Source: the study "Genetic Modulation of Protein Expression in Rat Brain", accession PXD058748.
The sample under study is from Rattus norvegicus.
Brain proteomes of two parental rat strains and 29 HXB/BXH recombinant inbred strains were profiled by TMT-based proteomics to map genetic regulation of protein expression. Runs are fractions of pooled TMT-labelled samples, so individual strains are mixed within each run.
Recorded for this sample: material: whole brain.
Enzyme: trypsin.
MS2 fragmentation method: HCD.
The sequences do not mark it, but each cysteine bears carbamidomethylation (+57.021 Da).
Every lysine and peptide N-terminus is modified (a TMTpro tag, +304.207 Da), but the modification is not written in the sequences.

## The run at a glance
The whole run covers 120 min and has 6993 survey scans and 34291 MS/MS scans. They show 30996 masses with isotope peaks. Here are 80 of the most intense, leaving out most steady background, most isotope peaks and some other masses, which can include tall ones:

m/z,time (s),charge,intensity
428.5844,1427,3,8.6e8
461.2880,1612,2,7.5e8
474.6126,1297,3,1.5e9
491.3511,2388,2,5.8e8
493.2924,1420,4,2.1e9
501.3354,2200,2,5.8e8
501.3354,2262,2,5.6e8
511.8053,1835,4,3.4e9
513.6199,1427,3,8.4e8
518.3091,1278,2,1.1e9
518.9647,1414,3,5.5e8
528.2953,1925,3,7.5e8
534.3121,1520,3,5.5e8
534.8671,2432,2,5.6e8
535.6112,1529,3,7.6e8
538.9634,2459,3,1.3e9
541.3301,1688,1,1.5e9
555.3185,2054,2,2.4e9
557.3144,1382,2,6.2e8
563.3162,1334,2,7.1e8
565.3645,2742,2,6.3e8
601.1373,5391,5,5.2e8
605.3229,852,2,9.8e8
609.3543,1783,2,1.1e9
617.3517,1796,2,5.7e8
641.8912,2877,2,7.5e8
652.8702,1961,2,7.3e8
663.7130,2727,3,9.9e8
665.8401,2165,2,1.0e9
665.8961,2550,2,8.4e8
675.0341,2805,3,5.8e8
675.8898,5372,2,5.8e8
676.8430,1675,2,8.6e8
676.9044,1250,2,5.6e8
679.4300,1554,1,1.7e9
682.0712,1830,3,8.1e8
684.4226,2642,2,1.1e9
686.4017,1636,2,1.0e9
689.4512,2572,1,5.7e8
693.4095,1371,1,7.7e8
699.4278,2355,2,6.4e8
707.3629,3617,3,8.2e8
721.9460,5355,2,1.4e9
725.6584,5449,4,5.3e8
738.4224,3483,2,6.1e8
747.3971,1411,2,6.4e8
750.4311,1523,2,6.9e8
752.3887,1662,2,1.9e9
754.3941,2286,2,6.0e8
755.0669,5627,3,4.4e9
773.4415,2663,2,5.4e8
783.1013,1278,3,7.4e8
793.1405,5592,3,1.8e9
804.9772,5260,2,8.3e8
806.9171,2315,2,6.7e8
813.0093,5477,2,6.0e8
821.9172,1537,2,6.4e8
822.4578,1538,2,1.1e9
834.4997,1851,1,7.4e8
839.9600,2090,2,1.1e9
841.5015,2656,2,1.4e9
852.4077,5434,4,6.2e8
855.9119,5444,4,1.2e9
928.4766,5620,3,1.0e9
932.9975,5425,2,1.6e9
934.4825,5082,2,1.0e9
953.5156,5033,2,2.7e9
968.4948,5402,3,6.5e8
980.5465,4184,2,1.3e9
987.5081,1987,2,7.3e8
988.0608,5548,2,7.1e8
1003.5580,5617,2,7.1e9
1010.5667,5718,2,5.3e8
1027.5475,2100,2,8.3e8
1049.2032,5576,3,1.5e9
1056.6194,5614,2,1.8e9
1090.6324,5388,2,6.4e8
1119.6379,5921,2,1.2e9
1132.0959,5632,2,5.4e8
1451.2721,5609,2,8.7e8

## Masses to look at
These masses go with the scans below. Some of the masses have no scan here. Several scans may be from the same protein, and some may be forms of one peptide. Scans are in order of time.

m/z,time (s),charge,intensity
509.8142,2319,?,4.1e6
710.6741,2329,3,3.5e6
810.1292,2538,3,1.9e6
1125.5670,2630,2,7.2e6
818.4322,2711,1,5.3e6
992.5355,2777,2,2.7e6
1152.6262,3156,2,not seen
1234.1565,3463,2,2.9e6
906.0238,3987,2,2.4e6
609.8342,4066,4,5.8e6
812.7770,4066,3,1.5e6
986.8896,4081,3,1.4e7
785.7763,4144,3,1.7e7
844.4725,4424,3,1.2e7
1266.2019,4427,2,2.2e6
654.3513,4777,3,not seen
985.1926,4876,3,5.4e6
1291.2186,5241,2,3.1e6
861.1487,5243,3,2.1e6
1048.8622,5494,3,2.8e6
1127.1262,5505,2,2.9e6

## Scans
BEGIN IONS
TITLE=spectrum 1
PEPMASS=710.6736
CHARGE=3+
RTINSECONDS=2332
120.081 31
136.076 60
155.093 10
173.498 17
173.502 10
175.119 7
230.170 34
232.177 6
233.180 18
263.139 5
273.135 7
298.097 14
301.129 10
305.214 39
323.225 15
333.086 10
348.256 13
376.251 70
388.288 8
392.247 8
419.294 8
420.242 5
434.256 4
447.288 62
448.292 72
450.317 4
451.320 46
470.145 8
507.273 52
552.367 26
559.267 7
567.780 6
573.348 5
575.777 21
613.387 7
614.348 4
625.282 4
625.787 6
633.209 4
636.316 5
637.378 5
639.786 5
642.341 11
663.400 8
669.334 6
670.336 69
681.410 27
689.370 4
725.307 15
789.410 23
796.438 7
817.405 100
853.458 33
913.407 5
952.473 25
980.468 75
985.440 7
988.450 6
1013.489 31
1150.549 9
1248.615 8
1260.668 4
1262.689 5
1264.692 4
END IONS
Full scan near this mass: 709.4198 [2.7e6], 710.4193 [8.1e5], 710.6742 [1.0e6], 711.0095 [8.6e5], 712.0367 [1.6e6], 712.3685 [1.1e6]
What each peak is: b4 (817.405), b5 (980.468), b3 (670.336), imm(Y) (136.076), b2 (507.273), y1 (451.320), cleaved tag (305.214), y5 (853.458), y6 (1013.489), imm(F) (120.081), y3 (681.410), y2 (552.367), a5 (952.473), a4 (789.410), y7^2+ (575.777), b9^2+ (725.307), int HC (298.097), a3 (642.341), int YH (301.129), int CGD (333.086), y7 (1150.549), b1 (392.247), y3-H2O (663.400), int HCGD (470.145), b6^2+ (559.267), int YH-CO (273.135), y4 (796.438)
Match: SDYFYHCGDETK (0.99)

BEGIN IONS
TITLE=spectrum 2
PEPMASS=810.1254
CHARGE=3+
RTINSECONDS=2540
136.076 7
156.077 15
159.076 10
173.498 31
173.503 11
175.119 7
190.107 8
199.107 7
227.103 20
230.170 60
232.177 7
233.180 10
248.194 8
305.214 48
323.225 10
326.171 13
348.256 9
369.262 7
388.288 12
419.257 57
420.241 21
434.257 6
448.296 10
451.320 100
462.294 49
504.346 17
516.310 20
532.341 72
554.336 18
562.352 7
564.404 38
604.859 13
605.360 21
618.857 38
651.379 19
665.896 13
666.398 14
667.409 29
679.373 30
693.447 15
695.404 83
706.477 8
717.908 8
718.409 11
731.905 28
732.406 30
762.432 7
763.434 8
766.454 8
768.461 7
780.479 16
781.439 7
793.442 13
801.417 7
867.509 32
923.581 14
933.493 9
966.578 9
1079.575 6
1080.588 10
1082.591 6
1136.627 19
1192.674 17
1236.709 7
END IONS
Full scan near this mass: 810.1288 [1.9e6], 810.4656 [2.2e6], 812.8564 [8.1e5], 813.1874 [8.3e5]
What each peak is: y1 (451.320), b3^2+ (462.294), cleaved tag (305.214), y2 (564.404), b6^2+ (618.857), y5 (867.509), b8^2+ isotope (732.406), b8^2+ (731.905), b5^2+ (554.336), y8 (1192.674), y4 (780.479), y3 (693.447), b3 (923.581), int PEV (326.171), y6 (966.578), b9^2+ (781.439), b1^2+ (369.262), b6 (1236.709), y5^2+ (434.257)
Match: KGEPSEPEVSSEIK (0.99)

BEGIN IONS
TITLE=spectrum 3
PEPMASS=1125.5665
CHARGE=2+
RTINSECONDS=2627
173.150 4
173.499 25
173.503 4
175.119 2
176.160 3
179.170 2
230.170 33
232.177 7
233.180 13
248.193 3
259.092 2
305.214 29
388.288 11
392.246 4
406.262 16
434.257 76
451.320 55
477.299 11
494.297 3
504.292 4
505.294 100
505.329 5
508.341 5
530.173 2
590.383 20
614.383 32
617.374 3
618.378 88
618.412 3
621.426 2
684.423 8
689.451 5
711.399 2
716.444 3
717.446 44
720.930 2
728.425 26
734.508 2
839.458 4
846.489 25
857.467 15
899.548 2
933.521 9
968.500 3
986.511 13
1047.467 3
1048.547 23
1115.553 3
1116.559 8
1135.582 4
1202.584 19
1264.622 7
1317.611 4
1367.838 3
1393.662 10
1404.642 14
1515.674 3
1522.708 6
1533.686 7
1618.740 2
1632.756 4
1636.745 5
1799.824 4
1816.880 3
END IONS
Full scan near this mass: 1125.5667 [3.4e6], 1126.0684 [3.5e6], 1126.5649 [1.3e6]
What each peak is: b2 (505.294), b3 (618.378), b1 (434.257), y1 (451.320), b4 (717.446), y2 (614.383), cleaved tag (305.214), y3 (728.425), b5 (846.489), b7 (1048.547), a3 (590.383), y7 (1202.584), a1 (406.262), y4 (857.467), y9 (1404.642), y5 (986.511), a2 (477.299), b10 (1393.662), b6 (933.521), precursor-H2O^2+ (1116.559), b9 (1264.622), y10 (1533.686), b11 (1522.708), b12 (1636.745), a4 (689.451), b8 (1135.582), y4-H2O (839.458), y11 (1632.756), y8 (1317.611), b13 (1799.824), y13 (1816.880), y5-H2O (968.500), y10-H2O (1515.674), y6 (1115.553), int EE (259.092), y3-NH3 (711.399), b12-H2O (1618.740)
Match: EAIVESDSEEENYK (0.99)

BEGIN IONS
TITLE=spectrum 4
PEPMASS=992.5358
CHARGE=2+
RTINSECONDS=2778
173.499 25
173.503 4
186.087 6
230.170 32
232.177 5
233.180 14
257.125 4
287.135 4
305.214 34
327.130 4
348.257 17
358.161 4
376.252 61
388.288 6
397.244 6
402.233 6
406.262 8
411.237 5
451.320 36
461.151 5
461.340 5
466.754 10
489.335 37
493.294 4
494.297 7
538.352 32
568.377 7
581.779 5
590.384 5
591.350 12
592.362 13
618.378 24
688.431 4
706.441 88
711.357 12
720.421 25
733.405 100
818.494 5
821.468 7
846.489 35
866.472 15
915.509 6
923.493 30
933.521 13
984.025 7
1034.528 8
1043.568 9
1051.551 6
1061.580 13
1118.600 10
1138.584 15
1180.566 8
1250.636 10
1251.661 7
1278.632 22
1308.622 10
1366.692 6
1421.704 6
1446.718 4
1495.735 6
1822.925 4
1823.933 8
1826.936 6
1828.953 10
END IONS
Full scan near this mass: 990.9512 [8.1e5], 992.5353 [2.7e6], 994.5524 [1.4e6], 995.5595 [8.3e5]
What each peak is: b4 (733.405), y4 (706.441), b1 (376.252), b2 (489.335), y1 (451.320), b5 (846.489), cleaved tag (305.214), y2 (538.352), y6 (923.493), b3 (618.378), b9 (1278.632), a1 (348.257), y8 (1138.584), y5 (866.472), b7 (1061.580), b6 (933.521), y3-NH3 (592.362), b8 (1118.600), a9 (1250.636), b7-H2O (1043.568), y7-NH3 (1034.528), y9 (1251.661), precursor-NH3^2+ (984.025), int QG (186.087), b6-H2O (915.509), y7 (1051.551), y10 (1366.692), y11 (1495.735), a2 (461.340), a5 (818.494), a3 (590.384), int IED (358.161), b11 (1446.718), y4-H2O (688.431)
Match: AIEDISQGCPASK (0.99)

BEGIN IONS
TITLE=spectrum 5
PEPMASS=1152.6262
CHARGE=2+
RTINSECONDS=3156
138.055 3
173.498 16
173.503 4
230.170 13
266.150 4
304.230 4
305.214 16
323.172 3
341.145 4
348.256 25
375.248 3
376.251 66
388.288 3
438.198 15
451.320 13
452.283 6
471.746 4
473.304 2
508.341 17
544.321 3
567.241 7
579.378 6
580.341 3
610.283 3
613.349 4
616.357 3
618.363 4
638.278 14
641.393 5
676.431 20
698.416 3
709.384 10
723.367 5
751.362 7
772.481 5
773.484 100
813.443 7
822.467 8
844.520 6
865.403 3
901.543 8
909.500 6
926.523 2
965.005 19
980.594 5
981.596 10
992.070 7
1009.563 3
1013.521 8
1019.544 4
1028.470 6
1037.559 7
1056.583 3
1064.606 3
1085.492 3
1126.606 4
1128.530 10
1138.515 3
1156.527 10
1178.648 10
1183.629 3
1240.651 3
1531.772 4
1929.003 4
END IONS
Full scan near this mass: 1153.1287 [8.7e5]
What each peak is: y5 (773.484), b1 (376.251), a1 (348.256), y4 (676.431), y18^2+ (965.005), y2 (508.341), cleaved tag (305.214), int PPAGD (438.198), y1 (451.320), y10 (1178.648), y7 (901.543), b8 (1013.521), int PPAGDE (567.241), b6 (813.443), y6 (844.520), y3 (579.378), b4 (641.393), int PPA (266.150), b9 (1126.606), int PAGD (341.145), b14 (1531.772), y18 (1929.003), y8 (1064.606), int PPAG (323.172), b5 (698.416), b11 (1240.651), b10 (1183.629), b2 (473.304)
Match: APPAGDEALGGYGAPPAGK (0.99)

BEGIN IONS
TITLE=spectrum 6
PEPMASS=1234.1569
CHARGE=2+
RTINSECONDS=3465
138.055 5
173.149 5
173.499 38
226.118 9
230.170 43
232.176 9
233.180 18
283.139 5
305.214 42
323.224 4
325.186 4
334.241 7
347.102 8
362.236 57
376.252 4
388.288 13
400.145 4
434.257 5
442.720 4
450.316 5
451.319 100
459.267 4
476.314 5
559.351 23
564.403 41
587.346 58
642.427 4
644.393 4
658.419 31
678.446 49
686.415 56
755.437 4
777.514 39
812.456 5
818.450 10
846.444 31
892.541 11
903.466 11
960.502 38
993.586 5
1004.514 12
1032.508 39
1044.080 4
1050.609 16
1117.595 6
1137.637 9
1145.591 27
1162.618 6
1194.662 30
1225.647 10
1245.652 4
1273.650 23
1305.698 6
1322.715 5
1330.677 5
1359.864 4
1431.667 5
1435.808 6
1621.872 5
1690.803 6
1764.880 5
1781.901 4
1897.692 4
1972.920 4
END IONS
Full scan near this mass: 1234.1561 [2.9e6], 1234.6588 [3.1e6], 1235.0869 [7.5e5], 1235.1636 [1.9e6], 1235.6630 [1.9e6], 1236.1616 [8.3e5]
What each peak is: y1 (451.319), b3 (587.346), b1 (362.236), b4 (686.415), y3 (678.446), cleaved tag (305.214), y2 (564.403), y4 (777.514), b7 (1032.508), a4 (658.419), b5 (846.444), y9 (1194.662), b8 (1145.591), b9 (1273.650), a3 (559.351), y7 (1050.609), a7 (1004.514), b6 (903.466), y5 (892.541), a5 (818.450), precursor-NH3^2+ (1225.647), int PQ (226.118), y8 (1137.637), int CGE (347.102), a1 (334.241), y10-NH3 (1305.698), y11 (1435.808), a8 (1117.595), b14 (1690.803), y14-NH3 (1764.880), y13 (1621.872), y6 (993.586), b10 (1330.677), y10 (1322.715), a9 (1245.652), y14 (1781.901), int PQV (325.186)
Match: GPQVCGELQGSGTDVNLK (0.99)

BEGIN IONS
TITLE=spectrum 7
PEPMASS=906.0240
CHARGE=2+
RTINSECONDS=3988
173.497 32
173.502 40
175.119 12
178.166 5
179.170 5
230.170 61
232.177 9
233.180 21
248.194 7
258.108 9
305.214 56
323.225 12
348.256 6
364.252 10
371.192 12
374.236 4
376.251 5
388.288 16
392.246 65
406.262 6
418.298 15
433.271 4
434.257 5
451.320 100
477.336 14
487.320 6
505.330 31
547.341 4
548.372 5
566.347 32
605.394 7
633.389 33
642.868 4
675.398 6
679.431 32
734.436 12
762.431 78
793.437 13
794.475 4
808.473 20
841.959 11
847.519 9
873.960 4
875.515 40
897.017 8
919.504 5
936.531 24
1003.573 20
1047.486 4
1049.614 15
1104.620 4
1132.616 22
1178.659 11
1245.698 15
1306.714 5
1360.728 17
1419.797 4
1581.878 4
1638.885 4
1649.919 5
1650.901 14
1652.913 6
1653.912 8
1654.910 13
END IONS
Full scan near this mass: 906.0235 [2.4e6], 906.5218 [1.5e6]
What each peak is: y1 (451.320), b4 (762.431), b1 (392.246), cleaved tag (305.214), b5 (875.515), b3 (633.389), y2 (566.347), y3 (679.431), b2 (505.330), y5 (936.531), b7 (1132.616), b6 (1003.573), y4 (808.473), b9 (1360.728), b8 (1245.698), y6 (1049.614), a2 (477.336), int IQE (371.192), a4 (734.436), y7 (1178.659), a1 (364.252), a5 (847.519), int QE (258.108), precursor-H2O^2+ (897.017), a3 (605.394), b2-H2O (487.320), y8 (1306.714), y5-NH3 (919.504), y9 (1419.797), a7 (1104.620)
Match: SIQEIQELDK (0.99)

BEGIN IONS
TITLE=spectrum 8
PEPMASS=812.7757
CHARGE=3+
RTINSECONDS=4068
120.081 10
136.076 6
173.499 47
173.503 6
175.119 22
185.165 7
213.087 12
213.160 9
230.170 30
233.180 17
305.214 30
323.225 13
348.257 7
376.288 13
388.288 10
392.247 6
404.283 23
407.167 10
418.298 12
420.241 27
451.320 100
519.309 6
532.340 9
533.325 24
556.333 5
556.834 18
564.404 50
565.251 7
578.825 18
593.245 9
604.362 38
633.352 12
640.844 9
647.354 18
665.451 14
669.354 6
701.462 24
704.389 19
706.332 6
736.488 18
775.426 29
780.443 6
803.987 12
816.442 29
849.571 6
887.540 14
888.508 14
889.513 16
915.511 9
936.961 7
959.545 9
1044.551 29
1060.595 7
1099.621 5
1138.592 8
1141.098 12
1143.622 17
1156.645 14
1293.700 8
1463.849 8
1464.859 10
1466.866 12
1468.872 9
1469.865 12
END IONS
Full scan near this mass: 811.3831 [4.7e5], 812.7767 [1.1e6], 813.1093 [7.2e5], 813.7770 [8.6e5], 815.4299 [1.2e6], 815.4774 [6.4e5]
What each peak is: y1 (451.320), y2 (564.404), b3 (604.362), cleaved tag (305.214), b5 (816.442), b7 (1044.551), y3 (701.462), b2 (533.325), b1 (404.283), y7^2+ (578.825), y8^2+ (647.354), b8 (1143.622), y7 (1156.645), y4 (887.540), a1 (376.288), int PD (213.087), int HGPD (407.167), b6 (915.511), b9^2+ (640.844), y8 (1293.700), b14^2+ (936.961), b10^2+ (669.354), y6 (1099.621)
Match: VEAPDVEVHGPDWHLK (0.99)

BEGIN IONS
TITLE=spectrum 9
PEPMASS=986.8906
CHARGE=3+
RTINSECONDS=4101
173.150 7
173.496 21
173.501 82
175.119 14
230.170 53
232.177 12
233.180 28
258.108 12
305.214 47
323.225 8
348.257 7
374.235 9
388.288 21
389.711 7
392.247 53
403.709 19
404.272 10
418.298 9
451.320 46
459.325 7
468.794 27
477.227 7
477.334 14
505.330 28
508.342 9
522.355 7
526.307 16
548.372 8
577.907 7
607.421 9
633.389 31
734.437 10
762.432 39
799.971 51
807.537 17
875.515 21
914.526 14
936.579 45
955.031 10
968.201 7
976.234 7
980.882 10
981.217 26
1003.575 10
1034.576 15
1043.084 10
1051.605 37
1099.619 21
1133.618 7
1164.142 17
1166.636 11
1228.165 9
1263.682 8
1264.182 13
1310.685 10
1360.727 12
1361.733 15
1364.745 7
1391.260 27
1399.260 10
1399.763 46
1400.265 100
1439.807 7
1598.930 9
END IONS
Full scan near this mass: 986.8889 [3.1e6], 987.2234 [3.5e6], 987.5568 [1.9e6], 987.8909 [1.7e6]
Relative to scan 7, the neutral mass is about 1147.62 Da heavier. Shared peaks include that scan's b1, b2, b3, b4, b5, b6, b9 and y1.
What each peak is: b1 (392.247), y8^2+ (799.971), cleaved tag (305.214), y1 (451.320), y5 (936.579), b4 (762.432), y6 (1051.605), b3 (633.389), b2 (505.330), y5^2+ (468.794), precursor-NH3^3+ (981.217), b5 (875.515), y4 (807.537), y6^2+ (526.307), b9 isotope (1361.733), y6-NH3 (1034.576), a2 (477.334), b9 (1360.727), int QE (258.108), y7 (1166.636), b6 (1003.575), y4^2+ (404.272), a4 (734.437), precursor-H2O^3+ (980.882), y2 (607.421), y8 (1598.930)
Match: SIQEIQELDKDDESLRK (0.99)

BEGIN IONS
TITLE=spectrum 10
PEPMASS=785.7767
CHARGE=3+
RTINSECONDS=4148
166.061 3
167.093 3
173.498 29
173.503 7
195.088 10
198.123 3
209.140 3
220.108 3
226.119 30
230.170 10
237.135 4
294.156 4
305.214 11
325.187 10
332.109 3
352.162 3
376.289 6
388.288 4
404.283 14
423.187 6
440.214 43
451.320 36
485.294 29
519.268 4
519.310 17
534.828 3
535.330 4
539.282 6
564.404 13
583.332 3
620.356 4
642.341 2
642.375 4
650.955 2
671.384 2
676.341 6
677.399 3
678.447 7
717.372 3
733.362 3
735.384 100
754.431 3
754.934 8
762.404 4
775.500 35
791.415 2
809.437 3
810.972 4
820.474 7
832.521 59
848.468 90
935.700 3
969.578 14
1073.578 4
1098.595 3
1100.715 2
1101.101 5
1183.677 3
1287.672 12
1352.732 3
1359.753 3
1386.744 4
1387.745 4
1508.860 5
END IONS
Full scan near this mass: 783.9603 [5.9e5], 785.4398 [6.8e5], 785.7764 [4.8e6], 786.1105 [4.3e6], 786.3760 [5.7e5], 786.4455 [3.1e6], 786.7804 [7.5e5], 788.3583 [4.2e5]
What each peak is: b4 (735.384), b5 (848.468), y5 (832.521), int PQVD (440.214), y1 (451.320), y4 (775.500), int PQ (226.119), y6^2+ (485.294), b2 (519.310), b1 (404.283), y6 (969.578), y2 (564.404), b9 (1287.672), cleaved tag (305.214), int PQV (325.187), int HG (195.088), a5 (820.474), y3 (678.447), int PQVDV (539.282), int PQVDVH (676.341), a1 (376.289), b3 (620.356), b7 (1073.578), b10 isotope (1387.745), int VHG (294.156), int VH (237.135), b10 (1386.744), y7^2+ isotope (535.330), b11^2+ (762.404), y12^2+ (810.972), y11^2+ (754.431), y7^2+ (534.828), int DTD (332.109), int HG-CO (167.093), y8 (1183.677), int VH-CO (209.140), y8-H2O^2+ (583.332), int DVH (352.162), int PQ-CO (198.123), b4-H2O (717.372)
Match: VDTDIPQVDVHGPNLK (0.99)

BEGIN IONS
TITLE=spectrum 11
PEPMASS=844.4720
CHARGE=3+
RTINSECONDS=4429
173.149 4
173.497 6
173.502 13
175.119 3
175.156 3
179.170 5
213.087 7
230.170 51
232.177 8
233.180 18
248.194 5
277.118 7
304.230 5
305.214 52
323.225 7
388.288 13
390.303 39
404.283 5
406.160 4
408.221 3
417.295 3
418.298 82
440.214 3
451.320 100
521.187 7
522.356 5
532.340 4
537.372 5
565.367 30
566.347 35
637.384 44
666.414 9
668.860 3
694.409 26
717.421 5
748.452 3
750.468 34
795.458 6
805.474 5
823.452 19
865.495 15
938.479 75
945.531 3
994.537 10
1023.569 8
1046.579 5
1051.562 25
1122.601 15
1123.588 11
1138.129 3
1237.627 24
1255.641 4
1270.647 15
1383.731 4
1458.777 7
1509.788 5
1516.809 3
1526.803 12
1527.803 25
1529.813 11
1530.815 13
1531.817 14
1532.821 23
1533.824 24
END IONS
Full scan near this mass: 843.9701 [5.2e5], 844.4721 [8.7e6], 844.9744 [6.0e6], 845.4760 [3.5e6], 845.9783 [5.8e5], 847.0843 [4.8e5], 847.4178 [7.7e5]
What each peak is: y1 (451.320), cleaved tag (305.214), b1 (404.283), b7 (1046.579), b4 (717.421), y5 (805.474), y2 (522.356), b2 (532.340), y4 (748.452), b6 (945.531)
Match: VQANLDTPDINIQGPEAK (0.99)

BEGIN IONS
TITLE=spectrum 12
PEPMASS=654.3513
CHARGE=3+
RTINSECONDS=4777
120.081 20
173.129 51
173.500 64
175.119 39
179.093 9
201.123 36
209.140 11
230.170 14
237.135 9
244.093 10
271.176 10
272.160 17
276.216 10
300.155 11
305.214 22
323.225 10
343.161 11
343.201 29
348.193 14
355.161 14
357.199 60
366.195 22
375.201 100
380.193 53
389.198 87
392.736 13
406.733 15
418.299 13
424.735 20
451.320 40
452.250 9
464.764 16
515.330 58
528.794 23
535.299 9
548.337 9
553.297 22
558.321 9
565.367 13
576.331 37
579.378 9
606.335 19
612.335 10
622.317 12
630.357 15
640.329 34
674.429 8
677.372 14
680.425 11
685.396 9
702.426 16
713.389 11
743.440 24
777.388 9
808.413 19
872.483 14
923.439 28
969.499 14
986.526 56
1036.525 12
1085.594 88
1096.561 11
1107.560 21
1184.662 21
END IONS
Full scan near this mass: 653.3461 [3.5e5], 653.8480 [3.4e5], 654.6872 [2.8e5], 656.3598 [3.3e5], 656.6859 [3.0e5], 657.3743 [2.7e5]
What each peak is: y9 (1085.594), b4^2+ (389.198), y4 (515.330), y8 (986.526), b4-H2O^2+ (380.193), y1 (175.119), b3-CH4SO (576.331), b3 (640.329), y6 (743.440), cleaved tag (305.214), b2 (553.297), y10 (1184.662), y5 (630.357), y8-NH3 (969.499), y7 (872.483), b3-H2O (622.317), b4-CH4SO (713.389), int VNE (343.161), a3 (612.335), y2-NH3 (271.176), b4 (777.388), b1 (452.250)
Match: M[+15.9949]TSHVVNEIDNILR (0.99)

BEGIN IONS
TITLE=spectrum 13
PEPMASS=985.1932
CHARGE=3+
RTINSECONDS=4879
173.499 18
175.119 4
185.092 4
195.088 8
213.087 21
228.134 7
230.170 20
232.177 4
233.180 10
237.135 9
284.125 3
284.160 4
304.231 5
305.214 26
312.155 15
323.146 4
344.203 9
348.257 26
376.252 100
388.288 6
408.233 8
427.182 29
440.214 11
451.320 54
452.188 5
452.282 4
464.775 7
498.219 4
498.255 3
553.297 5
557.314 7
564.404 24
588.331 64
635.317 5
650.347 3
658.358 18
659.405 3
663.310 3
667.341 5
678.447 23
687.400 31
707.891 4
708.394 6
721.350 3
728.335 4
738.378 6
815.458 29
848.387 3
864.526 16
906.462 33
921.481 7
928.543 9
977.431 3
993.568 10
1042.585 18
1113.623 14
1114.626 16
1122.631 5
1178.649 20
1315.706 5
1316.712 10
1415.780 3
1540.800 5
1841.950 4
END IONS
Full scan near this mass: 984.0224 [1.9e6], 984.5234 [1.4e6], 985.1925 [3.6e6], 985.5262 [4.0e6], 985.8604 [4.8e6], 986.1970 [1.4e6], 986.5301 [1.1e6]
What each peak is: b1 (376.252), b3 (588.331), y1 (451.320), b4 (687.400), b5 (815.458), int PDVD (427.182), a1 (348.257), cleaved tag (305.214), y2 (564.404), y3 (678.447), int PD (213.087), y7 (1178.649), y8^2+ (658.358), b7 (1042.585), b8 isotope (1114.626), y4 (864.526), int PDV (312.155), b8 (1113.623), int PDVQ (440.214), y5 (993.568), b6 (928.543), int VH (237.135), int HG (195.088), int VQ (228.134), y9^2+ isotope (708.394), y8 (1315.706), int HGQE (452.188), int PDVQLN (667.341), int PDVQL (553.297), y9^2+ (707.891), int PD-CO (185.092), int HGQ (323.146), int APD (284.125), int PDVDVH (663.310), a4 (659.405)
Match: APDVQLNAPDVDVHGQEWNLK (0.99)

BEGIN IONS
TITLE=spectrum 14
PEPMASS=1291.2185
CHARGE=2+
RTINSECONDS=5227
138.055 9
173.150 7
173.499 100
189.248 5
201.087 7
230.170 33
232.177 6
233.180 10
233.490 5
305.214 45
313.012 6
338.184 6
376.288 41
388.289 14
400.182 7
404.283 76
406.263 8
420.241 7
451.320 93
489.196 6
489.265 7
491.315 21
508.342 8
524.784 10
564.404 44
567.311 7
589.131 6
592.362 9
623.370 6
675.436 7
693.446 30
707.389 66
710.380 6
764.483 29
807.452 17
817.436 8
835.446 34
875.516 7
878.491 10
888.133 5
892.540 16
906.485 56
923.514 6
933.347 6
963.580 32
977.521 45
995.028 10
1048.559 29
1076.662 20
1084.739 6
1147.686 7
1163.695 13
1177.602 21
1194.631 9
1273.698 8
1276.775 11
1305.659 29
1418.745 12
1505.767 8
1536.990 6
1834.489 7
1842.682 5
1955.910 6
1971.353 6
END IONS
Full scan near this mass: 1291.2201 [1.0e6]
What each peak is: y1 (451.320), b1 (404.283), b4 (707.389), b6 (906.485), b7 (977.521), cleaved tag (305.214), y2 (564.404), a1 (376.288), b5 (835.446), y6 (963.580), y3 (693.446), y4 (764.483), b10 (1305.659), b8 (1048.559), b2 (491.315), b9 (1177.602), y7 (1076.662), a5 (807.452), y5 (892.540), y8 (1163.695), b11 (1418.745), y9 (1276.775), a6 (878.491), b3 (592.362), b5-H2O (817.436), b12 (1505.767), y3-H2O (675.436), int AAEQ (400.182), y5-NH3 (875.516), int AE (201.087)
Match: VSTDQAAAEQLSLAQAELK (0.99)

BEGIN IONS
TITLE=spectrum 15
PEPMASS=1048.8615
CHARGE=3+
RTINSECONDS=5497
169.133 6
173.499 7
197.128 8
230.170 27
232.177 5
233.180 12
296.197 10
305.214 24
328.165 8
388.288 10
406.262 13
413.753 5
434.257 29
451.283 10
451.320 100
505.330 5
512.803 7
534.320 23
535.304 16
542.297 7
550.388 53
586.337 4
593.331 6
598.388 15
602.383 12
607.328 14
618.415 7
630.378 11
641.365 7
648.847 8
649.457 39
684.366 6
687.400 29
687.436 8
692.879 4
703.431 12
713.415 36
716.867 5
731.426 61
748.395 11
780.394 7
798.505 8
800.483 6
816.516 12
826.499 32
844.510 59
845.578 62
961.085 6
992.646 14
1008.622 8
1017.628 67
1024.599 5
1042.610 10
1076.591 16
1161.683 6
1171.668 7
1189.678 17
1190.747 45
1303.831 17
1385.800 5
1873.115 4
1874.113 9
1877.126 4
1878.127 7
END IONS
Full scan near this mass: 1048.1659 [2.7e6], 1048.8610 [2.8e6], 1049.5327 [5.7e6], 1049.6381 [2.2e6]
What each peak is: y1 (451.320), y3 (713.415), cleaved tag (305.214), b8 (1076.591), y2 (598.388), b9^2+ (607.328), b1 (406.262), b4-H2O (687.436), b12^2+ (780.394), b3 (618.415), b2 (505.330)
Match: TVLSANADHM[+15.9949]AQIEGLMDDVDFK (0.85); alternatively TVLSANADHMAQIEGLM[+15.9949]DDVDFK (0.05)
Positional isomers that this scan does not fully resolve.

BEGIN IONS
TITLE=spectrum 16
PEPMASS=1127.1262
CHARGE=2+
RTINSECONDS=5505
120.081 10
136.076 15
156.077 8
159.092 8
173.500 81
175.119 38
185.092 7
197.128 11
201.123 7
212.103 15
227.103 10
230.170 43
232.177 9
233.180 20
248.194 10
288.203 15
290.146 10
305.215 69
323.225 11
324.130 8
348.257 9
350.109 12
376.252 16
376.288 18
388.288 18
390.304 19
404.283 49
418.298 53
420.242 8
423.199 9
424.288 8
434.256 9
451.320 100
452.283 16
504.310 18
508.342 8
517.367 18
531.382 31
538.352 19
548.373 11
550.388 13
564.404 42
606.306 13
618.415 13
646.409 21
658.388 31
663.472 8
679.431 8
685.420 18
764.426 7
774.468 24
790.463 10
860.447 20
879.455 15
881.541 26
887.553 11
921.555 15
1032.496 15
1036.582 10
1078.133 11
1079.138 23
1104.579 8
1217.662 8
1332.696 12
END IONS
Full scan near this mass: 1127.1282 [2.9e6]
What each peak is: y1 (451.320), cleaved tag (305.215), b1 (418.298), y2 (564.404), b2 (531.382), a1 (390.304), y5 (921.555), b3 (618.415), b10 (1332.696), b5 (790.463), y6 (1036.582), y3 (679.431), b8 (1104.579), b9 (1217.662)
Match: LISGDNAEIDLEDLK (0.99)

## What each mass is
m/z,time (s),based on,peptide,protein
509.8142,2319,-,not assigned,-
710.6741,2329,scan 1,SDYFYHCGDETK,Spred1
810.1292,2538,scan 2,KGEPSEPEVSSEIK,Fkbp15
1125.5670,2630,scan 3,EAIVESDSEEENYK,Vps13a
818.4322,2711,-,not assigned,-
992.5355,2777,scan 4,AIEDISQGCPASK,Spred1
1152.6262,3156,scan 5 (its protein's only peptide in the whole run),APPAGDEALGGYGAPPAGK,Cdk5r2 (rests on one peptide)
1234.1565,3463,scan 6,GPQVCGELQGSGTDVNLK,Ahnak
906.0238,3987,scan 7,SIQEIQELDK,Arhgdia
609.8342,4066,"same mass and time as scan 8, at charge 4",VEAPDVEVHGPDWHLK,Ahnak
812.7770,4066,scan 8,VEAPDVEVHGPDWHLK,Ahnak
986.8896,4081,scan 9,SIQEIQELDKDDESLRK,Arhgdia
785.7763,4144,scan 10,VDTDIPQVDVHGPNLK,Ahnak
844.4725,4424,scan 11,VQANLDTPDINIQGPEAK,Ahnak
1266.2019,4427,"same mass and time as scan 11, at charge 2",VQANLDTPDINIQGPEAK,Ahnak
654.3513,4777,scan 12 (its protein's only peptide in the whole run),M[+15.9949]TSHVVNEIDNILR,Kcnab1 (rests on one peptide)
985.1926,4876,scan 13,APDVQLNAPDVDVHGQEWNLK,Ahnak
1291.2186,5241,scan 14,VSTDQAAAEQLSLAQAELK,Fkbp15
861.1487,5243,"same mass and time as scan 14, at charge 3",VSTDQAAAEQLSLAQAELK,Fkbp15
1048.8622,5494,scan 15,TVLSANADHM[+15.9949]AQIEGLMDDVDFK (site uncertain),Hyou1
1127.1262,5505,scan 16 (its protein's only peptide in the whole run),LISGDNAEIDLEDLK,Ube3b (rests on one peptide)

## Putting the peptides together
- Scans 1 and 4: 2 peptides of Sprouty-related protein with EVH-1 domain 1 (Spred1, A6HP93). These scans cover residues 119-131 and 291-302 of its 444 residues.
- Scans 2 and 14: 2 peptides of peptidylprolyl isomerase (Fkbp15, A0A8I6A7U0). These scans cover residues 784-802 and 1005-1018 of its 1215 residues.
- Scans 6, 8, 10, 11 and 13: 5 peptides of AHNAK nucleoprotein (Ahnak, A0ABK0LFP9). These scans cover residues 763-778, 1643-1658, 2888-2908, 4966-4983 and 5228-5245 of its 5678 residues.
- Scans 7 and 9: 2 peptides of Rho GDP-dissociation inhibitor 1 (Arhgdia, Q5XI73). These scans cover residues 34-50 of its 204 residues.